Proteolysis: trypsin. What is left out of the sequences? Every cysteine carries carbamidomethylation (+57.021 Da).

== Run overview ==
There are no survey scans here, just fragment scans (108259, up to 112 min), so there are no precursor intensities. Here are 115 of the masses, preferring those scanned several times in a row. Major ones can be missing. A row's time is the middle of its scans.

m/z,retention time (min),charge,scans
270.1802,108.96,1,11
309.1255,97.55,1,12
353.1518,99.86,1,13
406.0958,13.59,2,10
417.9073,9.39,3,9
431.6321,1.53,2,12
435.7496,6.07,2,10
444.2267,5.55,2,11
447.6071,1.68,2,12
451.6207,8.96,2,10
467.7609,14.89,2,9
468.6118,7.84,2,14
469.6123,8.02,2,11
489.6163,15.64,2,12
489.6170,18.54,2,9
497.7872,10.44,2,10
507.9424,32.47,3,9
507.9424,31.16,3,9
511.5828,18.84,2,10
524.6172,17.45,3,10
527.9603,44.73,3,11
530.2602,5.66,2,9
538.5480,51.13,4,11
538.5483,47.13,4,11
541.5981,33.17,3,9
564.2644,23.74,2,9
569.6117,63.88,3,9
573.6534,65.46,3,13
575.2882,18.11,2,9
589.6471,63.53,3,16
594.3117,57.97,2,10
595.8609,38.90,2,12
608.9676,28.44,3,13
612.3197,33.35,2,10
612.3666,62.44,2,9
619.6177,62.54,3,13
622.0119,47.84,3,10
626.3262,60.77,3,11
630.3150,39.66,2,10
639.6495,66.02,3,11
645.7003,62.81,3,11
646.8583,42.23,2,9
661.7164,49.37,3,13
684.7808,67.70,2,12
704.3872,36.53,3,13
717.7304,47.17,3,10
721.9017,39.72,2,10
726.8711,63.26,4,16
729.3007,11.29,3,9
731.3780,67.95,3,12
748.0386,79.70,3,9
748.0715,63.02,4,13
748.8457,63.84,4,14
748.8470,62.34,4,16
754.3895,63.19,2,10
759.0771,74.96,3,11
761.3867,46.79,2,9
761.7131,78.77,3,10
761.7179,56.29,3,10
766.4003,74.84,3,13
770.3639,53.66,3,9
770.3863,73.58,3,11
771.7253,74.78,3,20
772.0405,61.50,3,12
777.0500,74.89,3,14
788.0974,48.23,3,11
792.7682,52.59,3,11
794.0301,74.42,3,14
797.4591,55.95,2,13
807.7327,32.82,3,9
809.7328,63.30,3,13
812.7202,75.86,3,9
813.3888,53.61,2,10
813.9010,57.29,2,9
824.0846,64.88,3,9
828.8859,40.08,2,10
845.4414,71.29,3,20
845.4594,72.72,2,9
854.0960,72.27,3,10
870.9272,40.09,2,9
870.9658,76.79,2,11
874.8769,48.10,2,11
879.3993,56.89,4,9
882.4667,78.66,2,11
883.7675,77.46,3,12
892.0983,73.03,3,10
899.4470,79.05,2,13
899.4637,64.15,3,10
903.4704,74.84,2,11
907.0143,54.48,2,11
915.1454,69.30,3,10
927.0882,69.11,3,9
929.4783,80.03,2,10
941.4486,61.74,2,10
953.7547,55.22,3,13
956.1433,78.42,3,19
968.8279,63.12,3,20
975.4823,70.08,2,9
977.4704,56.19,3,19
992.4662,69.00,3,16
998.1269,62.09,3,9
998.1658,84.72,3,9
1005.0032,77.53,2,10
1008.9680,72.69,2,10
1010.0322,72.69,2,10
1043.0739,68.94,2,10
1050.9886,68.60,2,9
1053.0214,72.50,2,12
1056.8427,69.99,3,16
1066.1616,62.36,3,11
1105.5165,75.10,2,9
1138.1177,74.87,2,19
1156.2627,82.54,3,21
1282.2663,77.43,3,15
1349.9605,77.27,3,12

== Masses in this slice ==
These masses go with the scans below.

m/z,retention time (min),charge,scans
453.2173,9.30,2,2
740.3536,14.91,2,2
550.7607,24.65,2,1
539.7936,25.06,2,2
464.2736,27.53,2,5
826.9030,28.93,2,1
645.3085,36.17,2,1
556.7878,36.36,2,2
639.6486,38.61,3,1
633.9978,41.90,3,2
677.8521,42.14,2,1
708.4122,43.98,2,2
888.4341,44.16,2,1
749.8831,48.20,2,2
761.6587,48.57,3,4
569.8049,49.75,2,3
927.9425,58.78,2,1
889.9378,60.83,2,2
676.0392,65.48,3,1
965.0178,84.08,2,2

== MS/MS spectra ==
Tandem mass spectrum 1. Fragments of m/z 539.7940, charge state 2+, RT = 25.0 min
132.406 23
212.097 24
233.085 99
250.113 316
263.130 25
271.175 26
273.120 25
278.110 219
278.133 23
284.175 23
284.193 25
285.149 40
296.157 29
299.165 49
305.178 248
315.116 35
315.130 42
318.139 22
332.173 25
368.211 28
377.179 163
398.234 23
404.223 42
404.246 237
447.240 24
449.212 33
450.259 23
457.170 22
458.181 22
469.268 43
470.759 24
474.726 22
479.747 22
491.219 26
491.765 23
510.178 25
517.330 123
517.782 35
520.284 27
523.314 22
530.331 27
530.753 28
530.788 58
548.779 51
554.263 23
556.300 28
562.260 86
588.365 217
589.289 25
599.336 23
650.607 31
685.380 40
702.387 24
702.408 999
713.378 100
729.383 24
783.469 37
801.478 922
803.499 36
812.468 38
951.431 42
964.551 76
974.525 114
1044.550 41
Best candidate: NYVNAIVASK
How sure: 0.99
Ion assignments: y3 at 305.178 | y4 at 404.246 | y5 at 517.330 | y6 at 588.365 | y7 at 702.408 | y8 at 801.478 | y9 at 964.551 | b2 at 278.110 | b3 at 377.179 | b4 at 491.219 | b5 at 562.260 | y7-NH3 at 685.380 | y8-H2O at 783.469 | a2 at 250.113 | prec-H2O++ at 530.788 | int AIV at 284.193 | int VNAI at 398.234

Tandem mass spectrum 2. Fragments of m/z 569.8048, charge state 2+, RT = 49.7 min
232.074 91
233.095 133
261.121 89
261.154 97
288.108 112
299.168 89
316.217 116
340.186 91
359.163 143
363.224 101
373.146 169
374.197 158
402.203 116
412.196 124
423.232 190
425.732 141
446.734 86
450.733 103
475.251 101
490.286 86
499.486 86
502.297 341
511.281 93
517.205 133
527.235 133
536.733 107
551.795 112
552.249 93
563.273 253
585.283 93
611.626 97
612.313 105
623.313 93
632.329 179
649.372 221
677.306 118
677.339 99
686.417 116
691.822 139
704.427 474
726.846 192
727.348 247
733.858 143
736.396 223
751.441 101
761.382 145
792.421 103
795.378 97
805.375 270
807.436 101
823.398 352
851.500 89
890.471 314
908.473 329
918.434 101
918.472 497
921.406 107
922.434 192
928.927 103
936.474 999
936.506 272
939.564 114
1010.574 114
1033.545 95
Best candidate: EASFKPYIIA
How sure: 0.98
Ion assignments: y3 at 316.217 | y6 at 704.427 | y7 at 851.500 | b5 at 563.273 | b7 at 823.398 | b7++ at 412.196 | b8 at 936.474 | b7-H2O at 805.375 | b8-H2O at 918.472 | a8 at 908.473 | int KPYI at 502.297

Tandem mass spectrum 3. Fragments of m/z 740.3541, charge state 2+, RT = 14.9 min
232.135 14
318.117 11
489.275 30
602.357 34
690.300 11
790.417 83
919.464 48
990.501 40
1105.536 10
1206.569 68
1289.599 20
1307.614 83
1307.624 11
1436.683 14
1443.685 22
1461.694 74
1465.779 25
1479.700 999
Best candidate: ATTTDAEGMIKEGR
How sure: 0.99
Ion assignments: y4 at 489.275 | y5 at 602.357 | y7 at 790.417 | y8 at 919.464 | y9 at 990.501 | y10 at 1105.536 | y11 at 1206.569 | y12 at 1307.624 | b7 at 690.300 | y12-H2O at 1289.599 | prec at 1479.700

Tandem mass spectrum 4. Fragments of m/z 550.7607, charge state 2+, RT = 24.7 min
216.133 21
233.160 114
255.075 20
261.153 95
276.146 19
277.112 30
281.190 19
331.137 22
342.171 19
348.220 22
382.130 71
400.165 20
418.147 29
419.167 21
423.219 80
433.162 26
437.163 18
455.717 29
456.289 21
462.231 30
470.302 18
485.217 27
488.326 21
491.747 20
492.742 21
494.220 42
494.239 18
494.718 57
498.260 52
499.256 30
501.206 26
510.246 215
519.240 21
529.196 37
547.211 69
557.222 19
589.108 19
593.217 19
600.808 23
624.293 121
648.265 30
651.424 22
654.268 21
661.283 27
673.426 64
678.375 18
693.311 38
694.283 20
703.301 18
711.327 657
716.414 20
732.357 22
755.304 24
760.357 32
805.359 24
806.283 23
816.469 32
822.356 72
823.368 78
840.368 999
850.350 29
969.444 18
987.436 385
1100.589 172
Best candidate: LFESNSFEK
How sure: 0.99
Ion assignments: y3 at 423.219 | y4 at 510.246 | y5 at 624.293 | y6 at 711.327 | y7 at 840.368 | y8 at 987.436 | y8++ at 494.220 | b2 at 261.153 | y6-H2O at 693.311 | y7-H2O at 822.356 | y8-H2O++ at 485.217 | b6-NH3 at 661.283 | a2 at 233.160

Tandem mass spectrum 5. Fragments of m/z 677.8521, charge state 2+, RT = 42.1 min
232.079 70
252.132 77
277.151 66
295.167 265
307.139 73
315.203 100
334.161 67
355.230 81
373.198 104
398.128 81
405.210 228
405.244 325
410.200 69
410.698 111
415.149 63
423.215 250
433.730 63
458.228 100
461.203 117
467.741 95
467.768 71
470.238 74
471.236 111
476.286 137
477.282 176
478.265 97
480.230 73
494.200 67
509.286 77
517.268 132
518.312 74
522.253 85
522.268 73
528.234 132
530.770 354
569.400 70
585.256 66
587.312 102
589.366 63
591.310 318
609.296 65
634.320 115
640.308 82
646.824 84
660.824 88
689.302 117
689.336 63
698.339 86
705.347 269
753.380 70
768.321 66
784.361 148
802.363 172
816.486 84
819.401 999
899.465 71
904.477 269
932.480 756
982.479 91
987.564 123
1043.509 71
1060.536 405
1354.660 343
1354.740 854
Best candidate: KYIADNNIQLY
How sure: 0.99
Ion assignments: y2 at 295.167 | y3 at 423.215 | b3 at 405.244 | b4 at 476.286 | b5 at 591.310 | b6 at 705.347 | b7 at 819.401 | b7++ at 410.200 | b8 at 932.480 | b9 at 1060.536 | b9++ at 530.770 | b10++ at 587.312 | y2-H2O at 277.151 | y3-H2O at 405.210 | b7-NH3 at 802.363 | b8-NH3++ at 458.228 | b9-NH3 at 1043.509 | b9-NH3++ at 522.268 | a8 at 904.477 | int IQL at 355.230

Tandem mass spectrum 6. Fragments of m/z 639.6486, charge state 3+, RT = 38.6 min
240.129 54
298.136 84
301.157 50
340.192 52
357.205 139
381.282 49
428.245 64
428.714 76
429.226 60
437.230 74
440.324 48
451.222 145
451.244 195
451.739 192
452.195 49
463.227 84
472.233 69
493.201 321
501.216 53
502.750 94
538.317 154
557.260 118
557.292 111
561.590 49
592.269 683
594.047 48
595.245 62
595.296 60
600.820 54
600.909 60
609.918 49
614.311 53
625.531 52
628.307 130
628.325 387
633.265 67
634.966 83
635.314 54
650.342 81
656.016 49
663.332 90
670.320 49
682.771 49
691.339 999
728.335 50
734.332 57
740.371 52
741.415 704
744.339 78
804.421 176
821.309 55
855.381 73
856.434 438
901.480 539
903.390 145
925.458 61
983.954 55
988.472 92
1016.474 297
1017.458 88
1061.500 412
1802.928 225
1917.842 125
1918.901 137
Best candidate: KEVAEAIDCPLVVEGCK
How sure: 0.99
Ion assignments: y4 at 493.201 | y5 at 592.269 | y6 at 691.339 | y7 at 804.421 | y8 at 901.480 | y8++ at 451.244 | y9 at 1061.500 | b3 at 357.205 | b4 at 428.245 | b5 at 557.292 | b6 at 628.325 | b7 at 741.415 | b8 at 856.434 | b8++ at 428.714 | b9 at 1016.474 | b10++ at 557.260 | b12++ at 663.332 | b2-H2O at 240.129 | b3-NH3 at 340.192 | a9 at 988.472 | int PLVVE at 538.317

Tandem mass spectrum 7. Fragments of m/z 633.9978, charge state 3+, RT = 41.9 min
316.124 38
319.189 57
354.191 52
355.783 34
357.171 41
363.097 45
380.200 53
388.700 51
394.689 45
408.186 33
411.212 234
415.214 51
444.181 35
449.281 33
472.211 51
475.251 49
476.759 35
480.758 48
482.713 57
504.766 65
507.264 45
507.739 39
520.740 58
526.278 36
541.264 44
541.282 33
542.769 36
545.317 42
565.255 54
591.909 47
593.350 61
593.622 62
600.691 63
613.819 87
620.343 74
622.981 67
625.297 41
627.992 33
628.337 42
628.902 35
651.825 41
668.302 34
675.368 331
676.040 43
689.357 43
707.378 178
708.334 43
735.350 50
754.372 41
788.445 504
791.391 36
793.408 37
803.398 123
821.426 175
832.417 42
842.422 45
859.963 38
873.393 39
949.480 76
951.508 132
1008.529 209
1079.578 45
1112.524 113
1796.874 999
Best candidate: IHVVGGGSNAGYLNELTAK
How sure: 0.99
Ion assignments: y3 at 319.189 | y6 at 675.368 | y7 at 788.445 | y8 at 951.508 | y9 at 1008.529 | y9++ at 504.766 | y10 at 1079.578 | b4 at 449.281 | b7 at 620.343 | b8 at 707.378 | b8++ at 354.191 | b9 at 821.426 | b9++ at 411.212 | b11 at 949.480 | b11++ at 475.251 | b12 at 1112.524 | b16++ at 791.391 | b6-H2O at 545.317 | b8-H2O at 689.357 | b9-H2O at 803.398 | prec-H2O+++ at 627.992 | prec-NH3+++ at 628.337 | int GGSN at 316.124 | int LNE at 357.171 | int ELTA at 415.214

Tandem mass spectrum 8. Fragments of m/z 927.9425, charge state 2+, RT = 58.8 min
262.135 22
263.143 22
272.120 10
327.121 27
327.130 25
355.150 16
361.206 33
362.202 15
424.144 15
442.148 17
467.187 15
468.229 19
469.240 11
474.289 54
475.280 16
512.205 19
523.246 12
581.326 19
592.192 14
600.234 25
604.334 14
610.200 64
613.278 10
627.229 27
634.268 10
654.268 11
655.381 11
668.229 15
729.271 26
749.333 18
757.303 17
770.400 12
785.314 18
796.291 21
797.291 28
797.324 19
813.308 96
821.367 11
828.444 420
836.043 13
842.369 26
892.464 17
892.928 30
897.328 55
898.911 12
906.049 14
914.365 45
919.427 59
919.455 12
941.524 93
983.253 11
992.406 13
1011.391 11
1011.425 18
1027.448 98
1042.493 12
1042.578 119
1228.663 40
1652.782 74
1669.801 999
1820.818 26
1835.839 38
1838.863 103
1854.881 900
Best candidate: ANPDNDWTLPQEIVDK
How sure: 0.99
Ion assignments: y2 at 262.135 | y3 at 361.206 | y4 at 474.289 | y7 at 828.444 | y8 at 941.524 | y9 at 1042.578 | y10 at 1228.663 | y14 at 1669.801 | b5 at 512.205 | b6 at 627.229 | b7 at 813.308 | b8 at 914.365 | b9 at 1027.448 | y14-NH3 at 1652.782 | b6-NH3 at 610.200 | b7-NH3 at 796.291 | b8-NH3 at 897.328 | a7 at 785.314 | prec-NH3++ at 919.427 | prec at 1854.881 | int NPD at 327.130

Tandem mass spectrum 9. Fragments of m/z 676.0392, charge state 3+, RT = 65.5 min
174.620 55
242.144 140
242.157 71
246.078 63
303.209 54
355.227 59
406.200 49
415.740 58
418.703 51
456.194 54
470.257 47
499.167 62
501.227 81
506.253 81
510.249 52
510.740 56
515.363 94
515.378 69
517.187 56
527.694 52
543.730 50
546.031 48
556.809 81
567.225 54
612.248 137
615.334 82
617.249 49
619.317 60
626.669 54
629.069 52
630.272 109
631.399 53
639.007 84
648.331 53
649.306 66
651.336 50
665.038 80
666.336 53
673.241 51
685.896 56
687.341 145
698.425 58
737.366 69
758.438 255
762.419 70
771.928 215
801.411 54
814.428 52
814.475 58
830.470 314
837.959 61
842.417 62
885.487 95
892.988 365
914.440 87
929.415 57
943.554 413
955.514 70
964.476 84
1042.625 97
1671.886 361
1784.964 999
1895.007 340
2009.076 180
Best candidate: IQIEGDTNLVLAEDVLKR
How sure: 0.99
Ion assignments: y2 at 303.209 | y4 at 515.363 | y7 at 830.470 | y7++ at 415.740 | y8 at 943.554 | y9 at 1042.625 | y12++ at 685.896 | y14++ at 771.928 | y15 at 1671.886 | y16 at 1784.964 | y16++ at 892.988 | y17-H2O at 1895.007

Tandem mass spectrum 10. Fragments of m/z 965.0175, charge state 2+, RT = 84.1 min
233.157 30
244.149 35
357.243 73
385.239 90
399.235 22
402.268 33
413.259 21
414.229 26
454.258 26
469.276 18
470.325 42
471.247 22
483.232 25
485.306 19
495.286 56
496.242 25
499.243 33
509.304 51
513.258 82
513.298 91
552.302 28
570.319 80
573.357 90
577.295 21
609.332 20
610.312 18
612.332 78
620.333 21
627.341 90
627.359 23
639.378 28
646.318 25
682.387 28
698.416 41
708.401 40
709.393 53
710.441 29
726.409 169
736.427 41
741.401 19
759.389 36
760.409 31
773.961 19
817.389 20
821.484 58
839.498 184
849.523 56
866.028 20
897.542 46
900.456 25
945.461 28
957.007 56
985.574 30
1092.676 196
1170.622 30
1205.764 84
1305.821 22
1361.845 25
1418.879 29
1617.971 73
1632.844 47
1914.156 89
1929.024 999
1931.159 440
Best candidate: IGINDVFGESGPAVALLEK
How sure: 0.90
Ion assignments: y5 at 573.357 | y9 at 897.542 | y12 at 1170.622 | b5 at 513.258 | b6 at 612.332 | b7 at 759.389 | b9 at 945.461 | y4-NH3 at 485.306 | y12-NH3++ at 577.295 | b5-NH3 at 496.242 | b7-H2O at 741.401 | prec at 1929.024

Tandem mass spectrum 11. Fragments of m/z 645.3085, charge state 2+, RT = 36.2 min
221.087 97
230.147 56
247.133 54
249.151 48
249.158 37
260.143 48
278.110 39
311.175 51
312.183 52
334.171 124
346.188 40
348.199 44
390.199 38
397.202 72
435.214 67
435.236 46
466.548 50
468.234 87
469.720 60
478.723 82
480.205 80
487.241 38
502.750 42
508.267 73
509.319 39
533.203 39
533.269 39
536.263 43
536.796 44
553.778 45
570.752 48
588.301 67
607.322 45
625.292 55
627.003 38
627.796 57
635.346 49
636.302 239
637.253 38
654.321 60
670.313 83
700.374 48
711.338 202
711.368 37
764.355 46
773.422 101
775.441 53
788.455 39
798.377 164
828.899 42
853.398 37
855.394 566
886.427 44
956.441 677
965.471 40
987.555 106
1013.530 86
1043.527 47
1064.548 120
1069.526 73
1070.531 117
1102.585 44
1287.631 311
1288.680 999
Best candidate: GYITGSGWASYK
How sure: 0.99
Ion assignments: y3 at 397.202 | y4 at 468.234 | y5 at 654.321 | y6 at 711.338 | y7 at 798.377 | y8 at 855.394 | y9 at 956.441 | y9++ at 478.723 | y10 at 1069.526 | b2 at 221.087 | b3 at 334.171 | b4 at 435.214 | b7 at 636.302 | y9-H2O++ at 469.720

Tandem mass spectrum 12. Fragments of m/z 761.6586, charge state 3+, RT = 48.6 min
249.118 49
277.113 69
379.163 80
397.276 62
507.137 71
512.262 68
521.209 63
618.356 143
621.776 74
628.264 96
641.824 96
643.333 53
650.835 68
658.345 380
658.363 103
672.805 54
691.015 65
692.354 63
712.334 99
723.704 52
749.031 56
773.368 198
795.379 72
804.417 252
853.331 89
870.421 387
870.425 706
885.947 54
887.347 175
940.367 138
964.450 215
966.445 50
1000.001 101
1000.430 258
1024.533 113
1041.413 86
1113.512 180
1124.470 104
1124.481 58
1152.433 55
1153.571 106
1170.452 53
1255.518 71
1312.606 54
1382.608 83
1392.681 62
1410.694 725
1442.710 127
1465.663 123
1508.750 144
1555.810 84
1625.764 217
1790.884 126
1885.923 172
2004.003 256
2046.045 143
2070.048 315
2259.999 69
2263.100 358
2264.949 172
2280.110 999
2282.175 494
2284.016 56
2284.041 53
Best candidate: DHEGFSVDIIETSSDDCQTK
How sure: 0.90
Ion assignments: y7 at 853.331 | y8 at 940.367 | y9 at 1041.413 | y9++ at 521.209 | y10 at 1170.452 | b8 at 887.347 | b9 at 1000.430 | b10 at 1113.512 | b11++ at 621.776 | y10-H2O at 1152.433
Likely co-fragmented peptide: FETLQLHVGQEQPDPVTDAR/3 at m/z 760.71, with y6 at 658.345 | y8 at 870.425 | y12 at 1312.606 | b12 at 1410.694 | y18 at 2004.003

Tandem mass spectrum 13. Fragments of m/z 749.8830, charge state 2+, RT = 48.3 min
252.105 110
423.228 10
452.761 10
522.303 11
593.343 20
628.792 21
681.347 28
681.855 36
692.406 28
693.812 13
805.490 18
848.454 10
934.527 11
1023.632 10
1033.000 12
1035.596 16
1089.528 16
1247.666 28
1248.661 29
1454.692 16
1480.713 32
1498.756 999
Best candidate: HNPDTELVAVFTR
How sure: 0.99
Ion assignments: y3 at 423.228 | y4 at 522.303 | y5 at 593.343 | y6 at 692.406 | y7 at 805.490 | y8 at 934.527 | y9 at 1035.596 | y11 at 1247.666 | y12++ at 681.347 | b2 at 252.105 | prec at 1498.756 | y11 isotope at 1248.661

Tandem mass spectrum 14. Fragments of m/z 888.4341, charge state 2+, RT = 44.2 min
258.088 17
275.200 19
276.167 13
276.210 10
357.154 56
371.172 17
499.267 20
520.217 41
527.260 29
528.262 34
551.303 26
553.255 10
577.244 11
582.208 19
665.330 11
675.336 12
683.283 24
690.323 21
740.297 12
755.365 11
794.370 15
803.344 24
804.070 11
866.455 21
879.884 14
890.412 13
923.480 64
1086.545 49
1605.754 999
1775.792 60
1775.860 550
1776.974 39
Best candidate: no confident match

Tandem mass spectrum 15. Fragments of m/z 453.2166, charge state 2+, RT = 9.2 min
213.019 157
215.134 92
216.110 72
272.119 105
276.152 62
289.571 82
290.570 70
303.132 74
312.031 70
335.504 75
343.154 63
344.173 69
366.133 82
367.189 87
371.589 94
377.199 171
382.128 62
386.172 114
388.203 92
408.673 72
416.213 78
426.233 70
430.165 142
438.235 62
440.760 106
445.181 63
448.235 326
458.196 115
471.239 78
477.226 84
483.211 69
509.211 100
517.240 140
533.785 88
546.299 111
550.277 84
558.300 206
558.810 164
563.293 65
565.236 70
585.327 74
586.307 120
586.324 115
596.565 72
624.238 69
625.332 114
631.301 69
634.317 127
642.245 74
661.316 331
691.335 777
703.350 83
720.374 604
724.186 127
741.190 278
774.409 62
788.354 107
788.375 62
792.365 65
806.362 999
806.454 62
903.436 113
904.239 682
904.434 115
Best candidate: VDGWATEK
How sure: 0.99
Ion assignments: y2 at 276.152 | y3 at 377.199 | y4 at 448.235 | y5 at 634.317 | y6 at 691.335 | y7 at 806.362 | b3 at 272.119 | b4 at 458.196 | y4-NH3++ at 216.110 | y7-H2O at 788.354 | int DGWA at 430.165

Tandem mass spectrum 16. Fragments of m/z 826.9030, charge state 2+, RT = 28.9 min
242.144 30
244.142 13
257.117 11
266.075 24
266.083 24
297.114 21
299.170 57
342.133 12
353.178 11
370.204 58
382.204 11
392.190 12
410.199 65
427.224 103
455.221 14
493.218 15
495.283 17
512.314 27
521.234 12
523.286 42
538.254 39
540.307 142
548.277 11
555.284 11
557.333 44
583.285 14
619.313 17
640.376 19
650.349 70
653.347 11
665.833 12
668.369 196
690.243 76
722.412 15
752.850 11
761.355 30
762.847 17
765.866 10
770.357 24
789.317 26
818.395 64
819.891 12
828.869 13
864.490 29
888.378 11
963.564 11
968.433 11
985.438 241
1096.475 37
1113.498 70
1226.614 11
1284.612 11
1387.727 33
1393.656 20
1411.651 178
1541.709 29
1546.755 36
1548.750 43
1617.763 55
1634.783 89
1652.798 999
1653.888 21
Best candidate: LQQGLQPVVDHATCS
How sure: 0.99
Ion assignments: y2 at 266.083 | y6 at 690.243 | y7 at 789.317 | y8 at 888.378 | y9 at 985.438 | y9++ at 493.218 | y10 at 1113.498 | y13 at 1411.651 | y14++ at 770.357 | b2 at 242.144 | b3 at 370.204 | b4 at 427.224 | b5 at 540.307 | b6 at 668.369 | b8 at 864.490 | b9 at 963.564 | b13 at 1387.727 | y10-NH3 at 1096.475 | y13-H2O at 1393.656 | y14-H2O++ at 761.355 | b3-NH3 at 353.178 | b4-NH3 at 410.199 | b5-NH3 at 523.286 | b6-H2O at 650.349 | b14-NH3++ at 765.866 | a5 at 512.314 | a6 at 640.376 | prec-NH3++ at 818.395 | prec at 1652.798 | int QGL at 299.170 | int PVVDH at 548.277 | int PVVDHA at 619.313

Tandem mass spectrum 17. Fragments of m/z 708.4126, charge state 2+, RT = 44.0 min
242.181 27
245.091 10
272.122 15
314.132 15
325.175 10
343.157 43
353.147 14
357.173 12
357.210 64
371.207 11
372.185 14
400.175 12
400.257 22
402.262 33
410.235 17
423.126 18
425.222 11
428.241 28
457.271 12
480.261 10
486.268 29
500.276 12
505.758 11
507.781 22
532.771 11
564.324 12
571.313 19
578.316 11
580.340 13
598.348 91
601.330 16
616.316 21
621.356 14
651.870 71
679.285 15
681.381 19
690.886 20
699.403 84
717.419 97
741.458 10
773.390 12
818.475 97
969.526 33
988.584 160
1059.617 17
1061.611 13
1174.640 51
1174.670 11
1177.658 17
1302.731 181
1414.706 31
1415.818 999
Best candidate: LKDAGITPFALAAK
How sure: 0.99
Ion assignments: y4 at 402.262 | y7 at 717.419 | y8 at 818.475 | y10 at 988.584 | y11 at 1059.617 | y12 at 1174.640 | y13 at 1302.731 | y13++ at 651.870 | b2 at 242.181 | b3 at 357.210 | b4 at 428.241 | b6 at 598.348 | b7 at 699.403 | b10++ at 507.781 | b11++ at 564.324 | y9-H2O++ at 457.271 | b4-H2O at 410.235 | b6-H2O at 580.340 | b7-H2O at 681.381 | prec at 1415.818 | int DAGI at 357.173 | int KDAG at 372.185

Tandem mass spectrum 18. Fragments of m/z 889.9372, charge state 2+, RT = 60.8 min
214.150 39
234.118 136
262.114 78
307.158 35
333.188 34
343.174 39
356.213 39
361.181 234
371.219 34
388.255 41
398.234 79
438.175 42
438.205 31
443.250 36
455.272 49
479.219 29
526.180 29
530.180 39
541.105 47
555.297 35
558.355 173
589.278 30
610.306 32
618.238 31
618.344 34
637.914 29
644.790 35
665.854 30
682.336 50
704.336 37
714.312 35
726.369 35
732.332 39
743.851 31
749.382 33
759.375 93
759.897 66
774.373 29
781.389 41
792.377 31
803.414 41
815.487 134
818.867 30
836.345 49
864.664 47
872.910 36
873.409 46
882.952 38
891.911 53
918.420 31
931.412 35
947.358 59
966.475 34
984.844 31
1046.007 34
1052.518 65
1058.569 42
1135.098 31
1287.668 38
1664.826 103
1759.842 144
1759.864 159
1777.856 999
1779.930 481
Best candidate: NFVMDNNEGSLGLAGLK
How sure: 0.99
Ion assignments: y4 at 388.255 | y6 at 558.355 | y9 at 815.487 | y11 at 1058.569 | y15++ at 759.375 | y16 at 1664.826 | b2 at 262.114 | b3 at 361.181 | y4-NH3 at 371.219 | b3-H2O at 343.174 | b8-NH3 at 947.358 | a2 at 234.118 | a3 at 333.188

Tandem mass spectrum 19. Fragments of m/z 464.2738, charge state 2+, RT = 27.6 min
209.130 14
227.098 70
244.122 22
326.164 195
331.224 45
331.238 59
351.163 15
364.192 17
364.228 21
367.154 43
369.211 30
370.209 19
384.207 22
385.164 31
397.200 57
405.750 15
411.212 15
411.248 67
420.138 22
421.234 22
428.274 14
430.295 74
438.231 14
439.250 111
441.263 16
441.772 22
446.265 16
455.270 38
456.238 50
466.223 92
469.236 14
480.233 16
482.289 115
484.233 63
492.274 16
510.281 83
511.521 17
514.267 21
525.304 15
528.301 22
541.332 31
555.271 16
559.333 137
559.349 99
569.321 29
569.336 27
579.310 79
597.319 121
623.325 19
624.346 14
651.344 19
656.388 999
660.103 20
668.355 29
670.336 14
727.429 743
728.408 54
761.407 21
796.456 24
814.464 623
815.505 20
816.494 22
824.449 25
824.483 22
Best candidate: unidentified

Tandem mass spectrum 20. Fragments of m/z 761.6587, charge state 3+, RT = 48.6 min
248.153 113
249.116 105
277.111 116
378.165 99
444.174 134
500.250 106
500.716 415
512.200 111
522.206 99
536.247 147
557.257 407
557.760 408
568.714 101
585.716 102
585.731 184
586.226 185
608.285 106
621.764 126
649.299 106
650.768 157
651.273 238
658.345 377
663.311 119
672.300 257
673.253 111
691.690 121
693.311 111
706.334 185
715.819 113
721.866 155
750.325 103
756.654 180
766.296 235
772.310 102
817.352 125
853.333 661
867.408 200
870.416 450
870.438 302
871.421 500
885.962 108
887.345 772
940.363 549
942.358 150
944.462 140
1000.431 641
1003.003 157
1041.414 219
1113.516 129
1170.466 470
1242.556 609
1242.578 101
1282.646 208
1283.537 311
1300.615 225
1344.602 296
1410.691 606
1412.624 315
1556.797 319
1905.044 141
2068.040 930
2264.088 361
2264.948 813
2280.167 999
The same precursor as scan 12 and at about the same time. Recurring here: that scan's b8, b9, b10, y7, y8, y9 and y10.
Best candidate: DHEGFSVDIIETSSDDCQTK
How sure: 0.99
Ion assignments: y4 at 536.247 | y5 at 651.273 | y6 at 766.296 | y7 at 853.333 | y8 at 940.363 | y9 at 1041.414 | y10 at 1170.466 | y10++ at 585.731 | y11 at 1283.537 | b5 at 586.226 | b6 at 673.253 | b7 at 772.310 | b8 at 887.345 | b8++ at 444.174 | b9 at 1000.431 | b9++ at 500.716 | b10 at 1113.516 | b10++ at 557.257 | b11 at 1242.556 | b12++ at 672.300 | b13++ at 715.819 | y9-H2O++ at 512.200 | b12-H2O++ at 663.311 | b13-H2O at 1412.624 | b14-H2O++ at 750.325 | b10++ isotope at 557.760

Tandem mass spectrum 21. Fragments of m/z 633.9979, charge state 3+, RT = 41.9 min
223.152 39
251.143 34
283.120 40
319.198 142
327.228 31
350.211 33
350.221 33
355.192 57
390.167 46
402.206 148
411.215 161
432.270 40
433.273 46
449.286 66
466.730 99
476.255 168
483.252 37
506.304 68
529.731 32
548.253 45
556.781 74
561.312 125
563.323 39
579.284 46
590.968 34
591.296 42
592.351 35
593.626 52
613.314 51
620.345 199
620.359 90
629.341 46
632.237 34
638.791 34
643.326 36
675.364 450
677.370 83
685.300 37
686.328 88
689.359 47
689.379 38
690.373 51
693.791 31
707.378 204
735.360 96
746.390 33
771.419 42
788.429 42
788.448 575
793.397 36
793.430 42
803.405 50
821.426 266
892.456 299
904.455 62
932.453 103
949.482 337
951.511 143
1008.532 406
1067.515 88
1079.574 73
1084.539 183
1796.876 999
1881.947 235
Same precursor as scan 7 and at about the same time. Shared peaks include that scan's b9++, b11, y3, y6, y7, y8, y9 and y10.
Best candidate: IHVVGGGSNAGYLNELTAK
How sure: 0.99
Ion assignments: y3 at 319.198 | y6 at 675.364 | y7 at 788.448 | y8 at 951.511 | y8++ at 476.255 | y9 at 1008.532 | y10 at 1079.574 | b3 at 350.221 | b4 at 449.286 | b5 at 506.304 | b6 at 563.323 | b7 at 620.345 | b8 at 707.378 | b9 at 821.426 | b9++ at 411.215 | b10 at 892.456 | b11 at 949.482 | b12++ at 556.781 | b13++ at 613.314 | y7-NH3 at 771.419 | b8-H2O at 689.379 | b9-H2O at 803.405 | b9-H2O++ at 402.206 | b11-NH3 at 932.453 | b11-NH3++ at 466.730 | a2 at 223.152 | a7 at 592.351 | a9 at 793.430

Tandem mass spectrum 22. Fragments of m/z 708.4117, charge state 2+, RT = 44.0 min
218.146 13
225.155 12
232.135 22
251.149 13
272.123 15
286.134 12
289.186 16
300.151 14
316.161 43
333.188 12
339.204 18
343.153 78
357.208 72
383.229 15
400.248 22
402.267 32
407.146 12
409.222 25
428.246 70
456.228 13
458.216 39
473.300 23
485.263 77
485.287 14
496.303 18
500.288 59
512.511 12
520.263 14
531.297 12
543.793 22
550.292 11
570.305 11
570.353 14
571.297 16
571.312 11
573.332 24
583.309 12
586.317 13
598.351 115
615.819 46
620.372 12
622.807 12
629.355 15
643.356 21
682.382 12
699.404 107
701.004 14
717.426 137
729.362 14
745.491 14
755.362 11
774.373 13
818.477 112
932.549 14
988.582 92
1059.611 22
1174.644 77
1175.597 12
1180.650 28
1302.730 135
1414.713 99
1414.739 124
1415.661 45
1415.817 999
Same precursor as scan 17 and at about the same time. Recurring here: that scan's b7, y4, y7, y8, y10, y11, y12 and y13.
Best candidate: LKDAGITPFALAAK
How sure: 0.99
Ion assignments: y2 at 218.146 | y3 at 289.186 | y4 at 402.267 | y5 at 473.300 | y6 at 620.372 | y7 at 717.426 | y8 at 818.477 | y10 at 988.582 | y11 at 1059.611 | y12 at 1174.644 | y13 at 1302.730 | b3 at 357.208 | b4 at 428.246 | b5 at 485.263 | b6 at 598.351 | b7 at 699.404 | y13-NH3++ at 643.356 | b2-NH3 at 225.155 | b3-H2O at 339.204 | b7-NH3 at 682.382 | b12-H2O at 1180.650 | a6 at 570.353 | prec at 1415.817 | int PFA at 316.161

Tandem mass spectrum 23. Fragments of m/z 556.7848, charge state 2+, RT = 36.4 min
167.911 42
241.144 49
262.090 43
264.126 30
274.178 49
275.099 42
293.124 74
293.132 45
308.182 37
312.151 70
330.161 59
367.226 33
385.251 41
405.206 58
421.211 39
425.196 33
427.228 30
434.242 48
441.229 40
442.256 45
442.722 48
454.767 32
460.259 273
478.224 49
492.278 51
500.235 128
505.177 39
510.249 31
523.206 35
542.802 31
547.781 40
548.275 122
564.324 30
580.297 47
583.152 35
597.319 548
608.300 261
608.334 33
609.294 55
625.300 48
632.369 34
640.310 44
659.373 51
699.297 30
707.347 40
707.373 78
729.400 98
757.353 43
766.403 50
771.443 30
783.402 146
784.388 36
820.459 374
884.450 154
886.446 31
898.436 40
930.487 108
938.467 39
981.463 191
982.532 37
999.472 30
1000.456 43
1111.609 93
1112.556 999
Best candidate: LDTWHWVR
How sure: 0.99
Ion assignments: y3 at 460.259 | y4 at 597.319 | y5 at 783.402 | y6 at 884.450 | y6++ at 442.722 | y7 at 999.472 | y7++ at 500.235 | b3 at 330.161 | b7 at 938.467 | y4-NH3 at 580.297 | y7-H2O at 981.463 | b3-H2O at 312.151 | prec-H2O++ at 547.781 | prec-NH3++ at 548.275 | prec at 1112.556

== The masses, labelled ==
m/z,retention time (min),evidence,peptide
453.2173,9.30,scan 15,VDGWATEK
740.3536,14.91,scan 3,ATTTDAEGMIKEGR
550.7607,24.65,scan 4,LFESNSFEK
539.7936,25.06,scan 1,NYVNAIVASK
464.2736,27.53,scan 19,unknown
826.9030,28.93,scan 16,LQQGLQPVVDHATCS
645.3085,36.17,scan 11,GYITGSGWASYK
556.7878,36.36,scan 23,LDTWHWVR
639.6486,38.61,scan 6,KEVAEAIDCPLVVEGCK
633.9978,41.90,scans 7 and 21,IHVVGGGSNAGYLNELTAK
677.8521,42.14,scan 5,KYIADNNIQLY
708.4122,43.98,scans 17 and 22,LKDAGITPFALAAK
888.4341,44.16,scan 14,unknown
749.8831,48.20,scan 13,HNPDTELVAVFTR
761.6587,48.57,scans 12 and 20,DHEGFSVDIIETSSDDCQTK
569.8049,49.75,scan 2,EASFKPYIIA
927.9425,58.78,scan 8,ANPDNDWTLPQEIVDK
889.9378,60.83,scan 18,NFVMDNNEGSLGLAGLK
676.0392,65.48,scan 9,IQIEGDTNLVLAEDVLKR
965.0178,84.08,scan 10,IGINDVFGESGPAVALLEK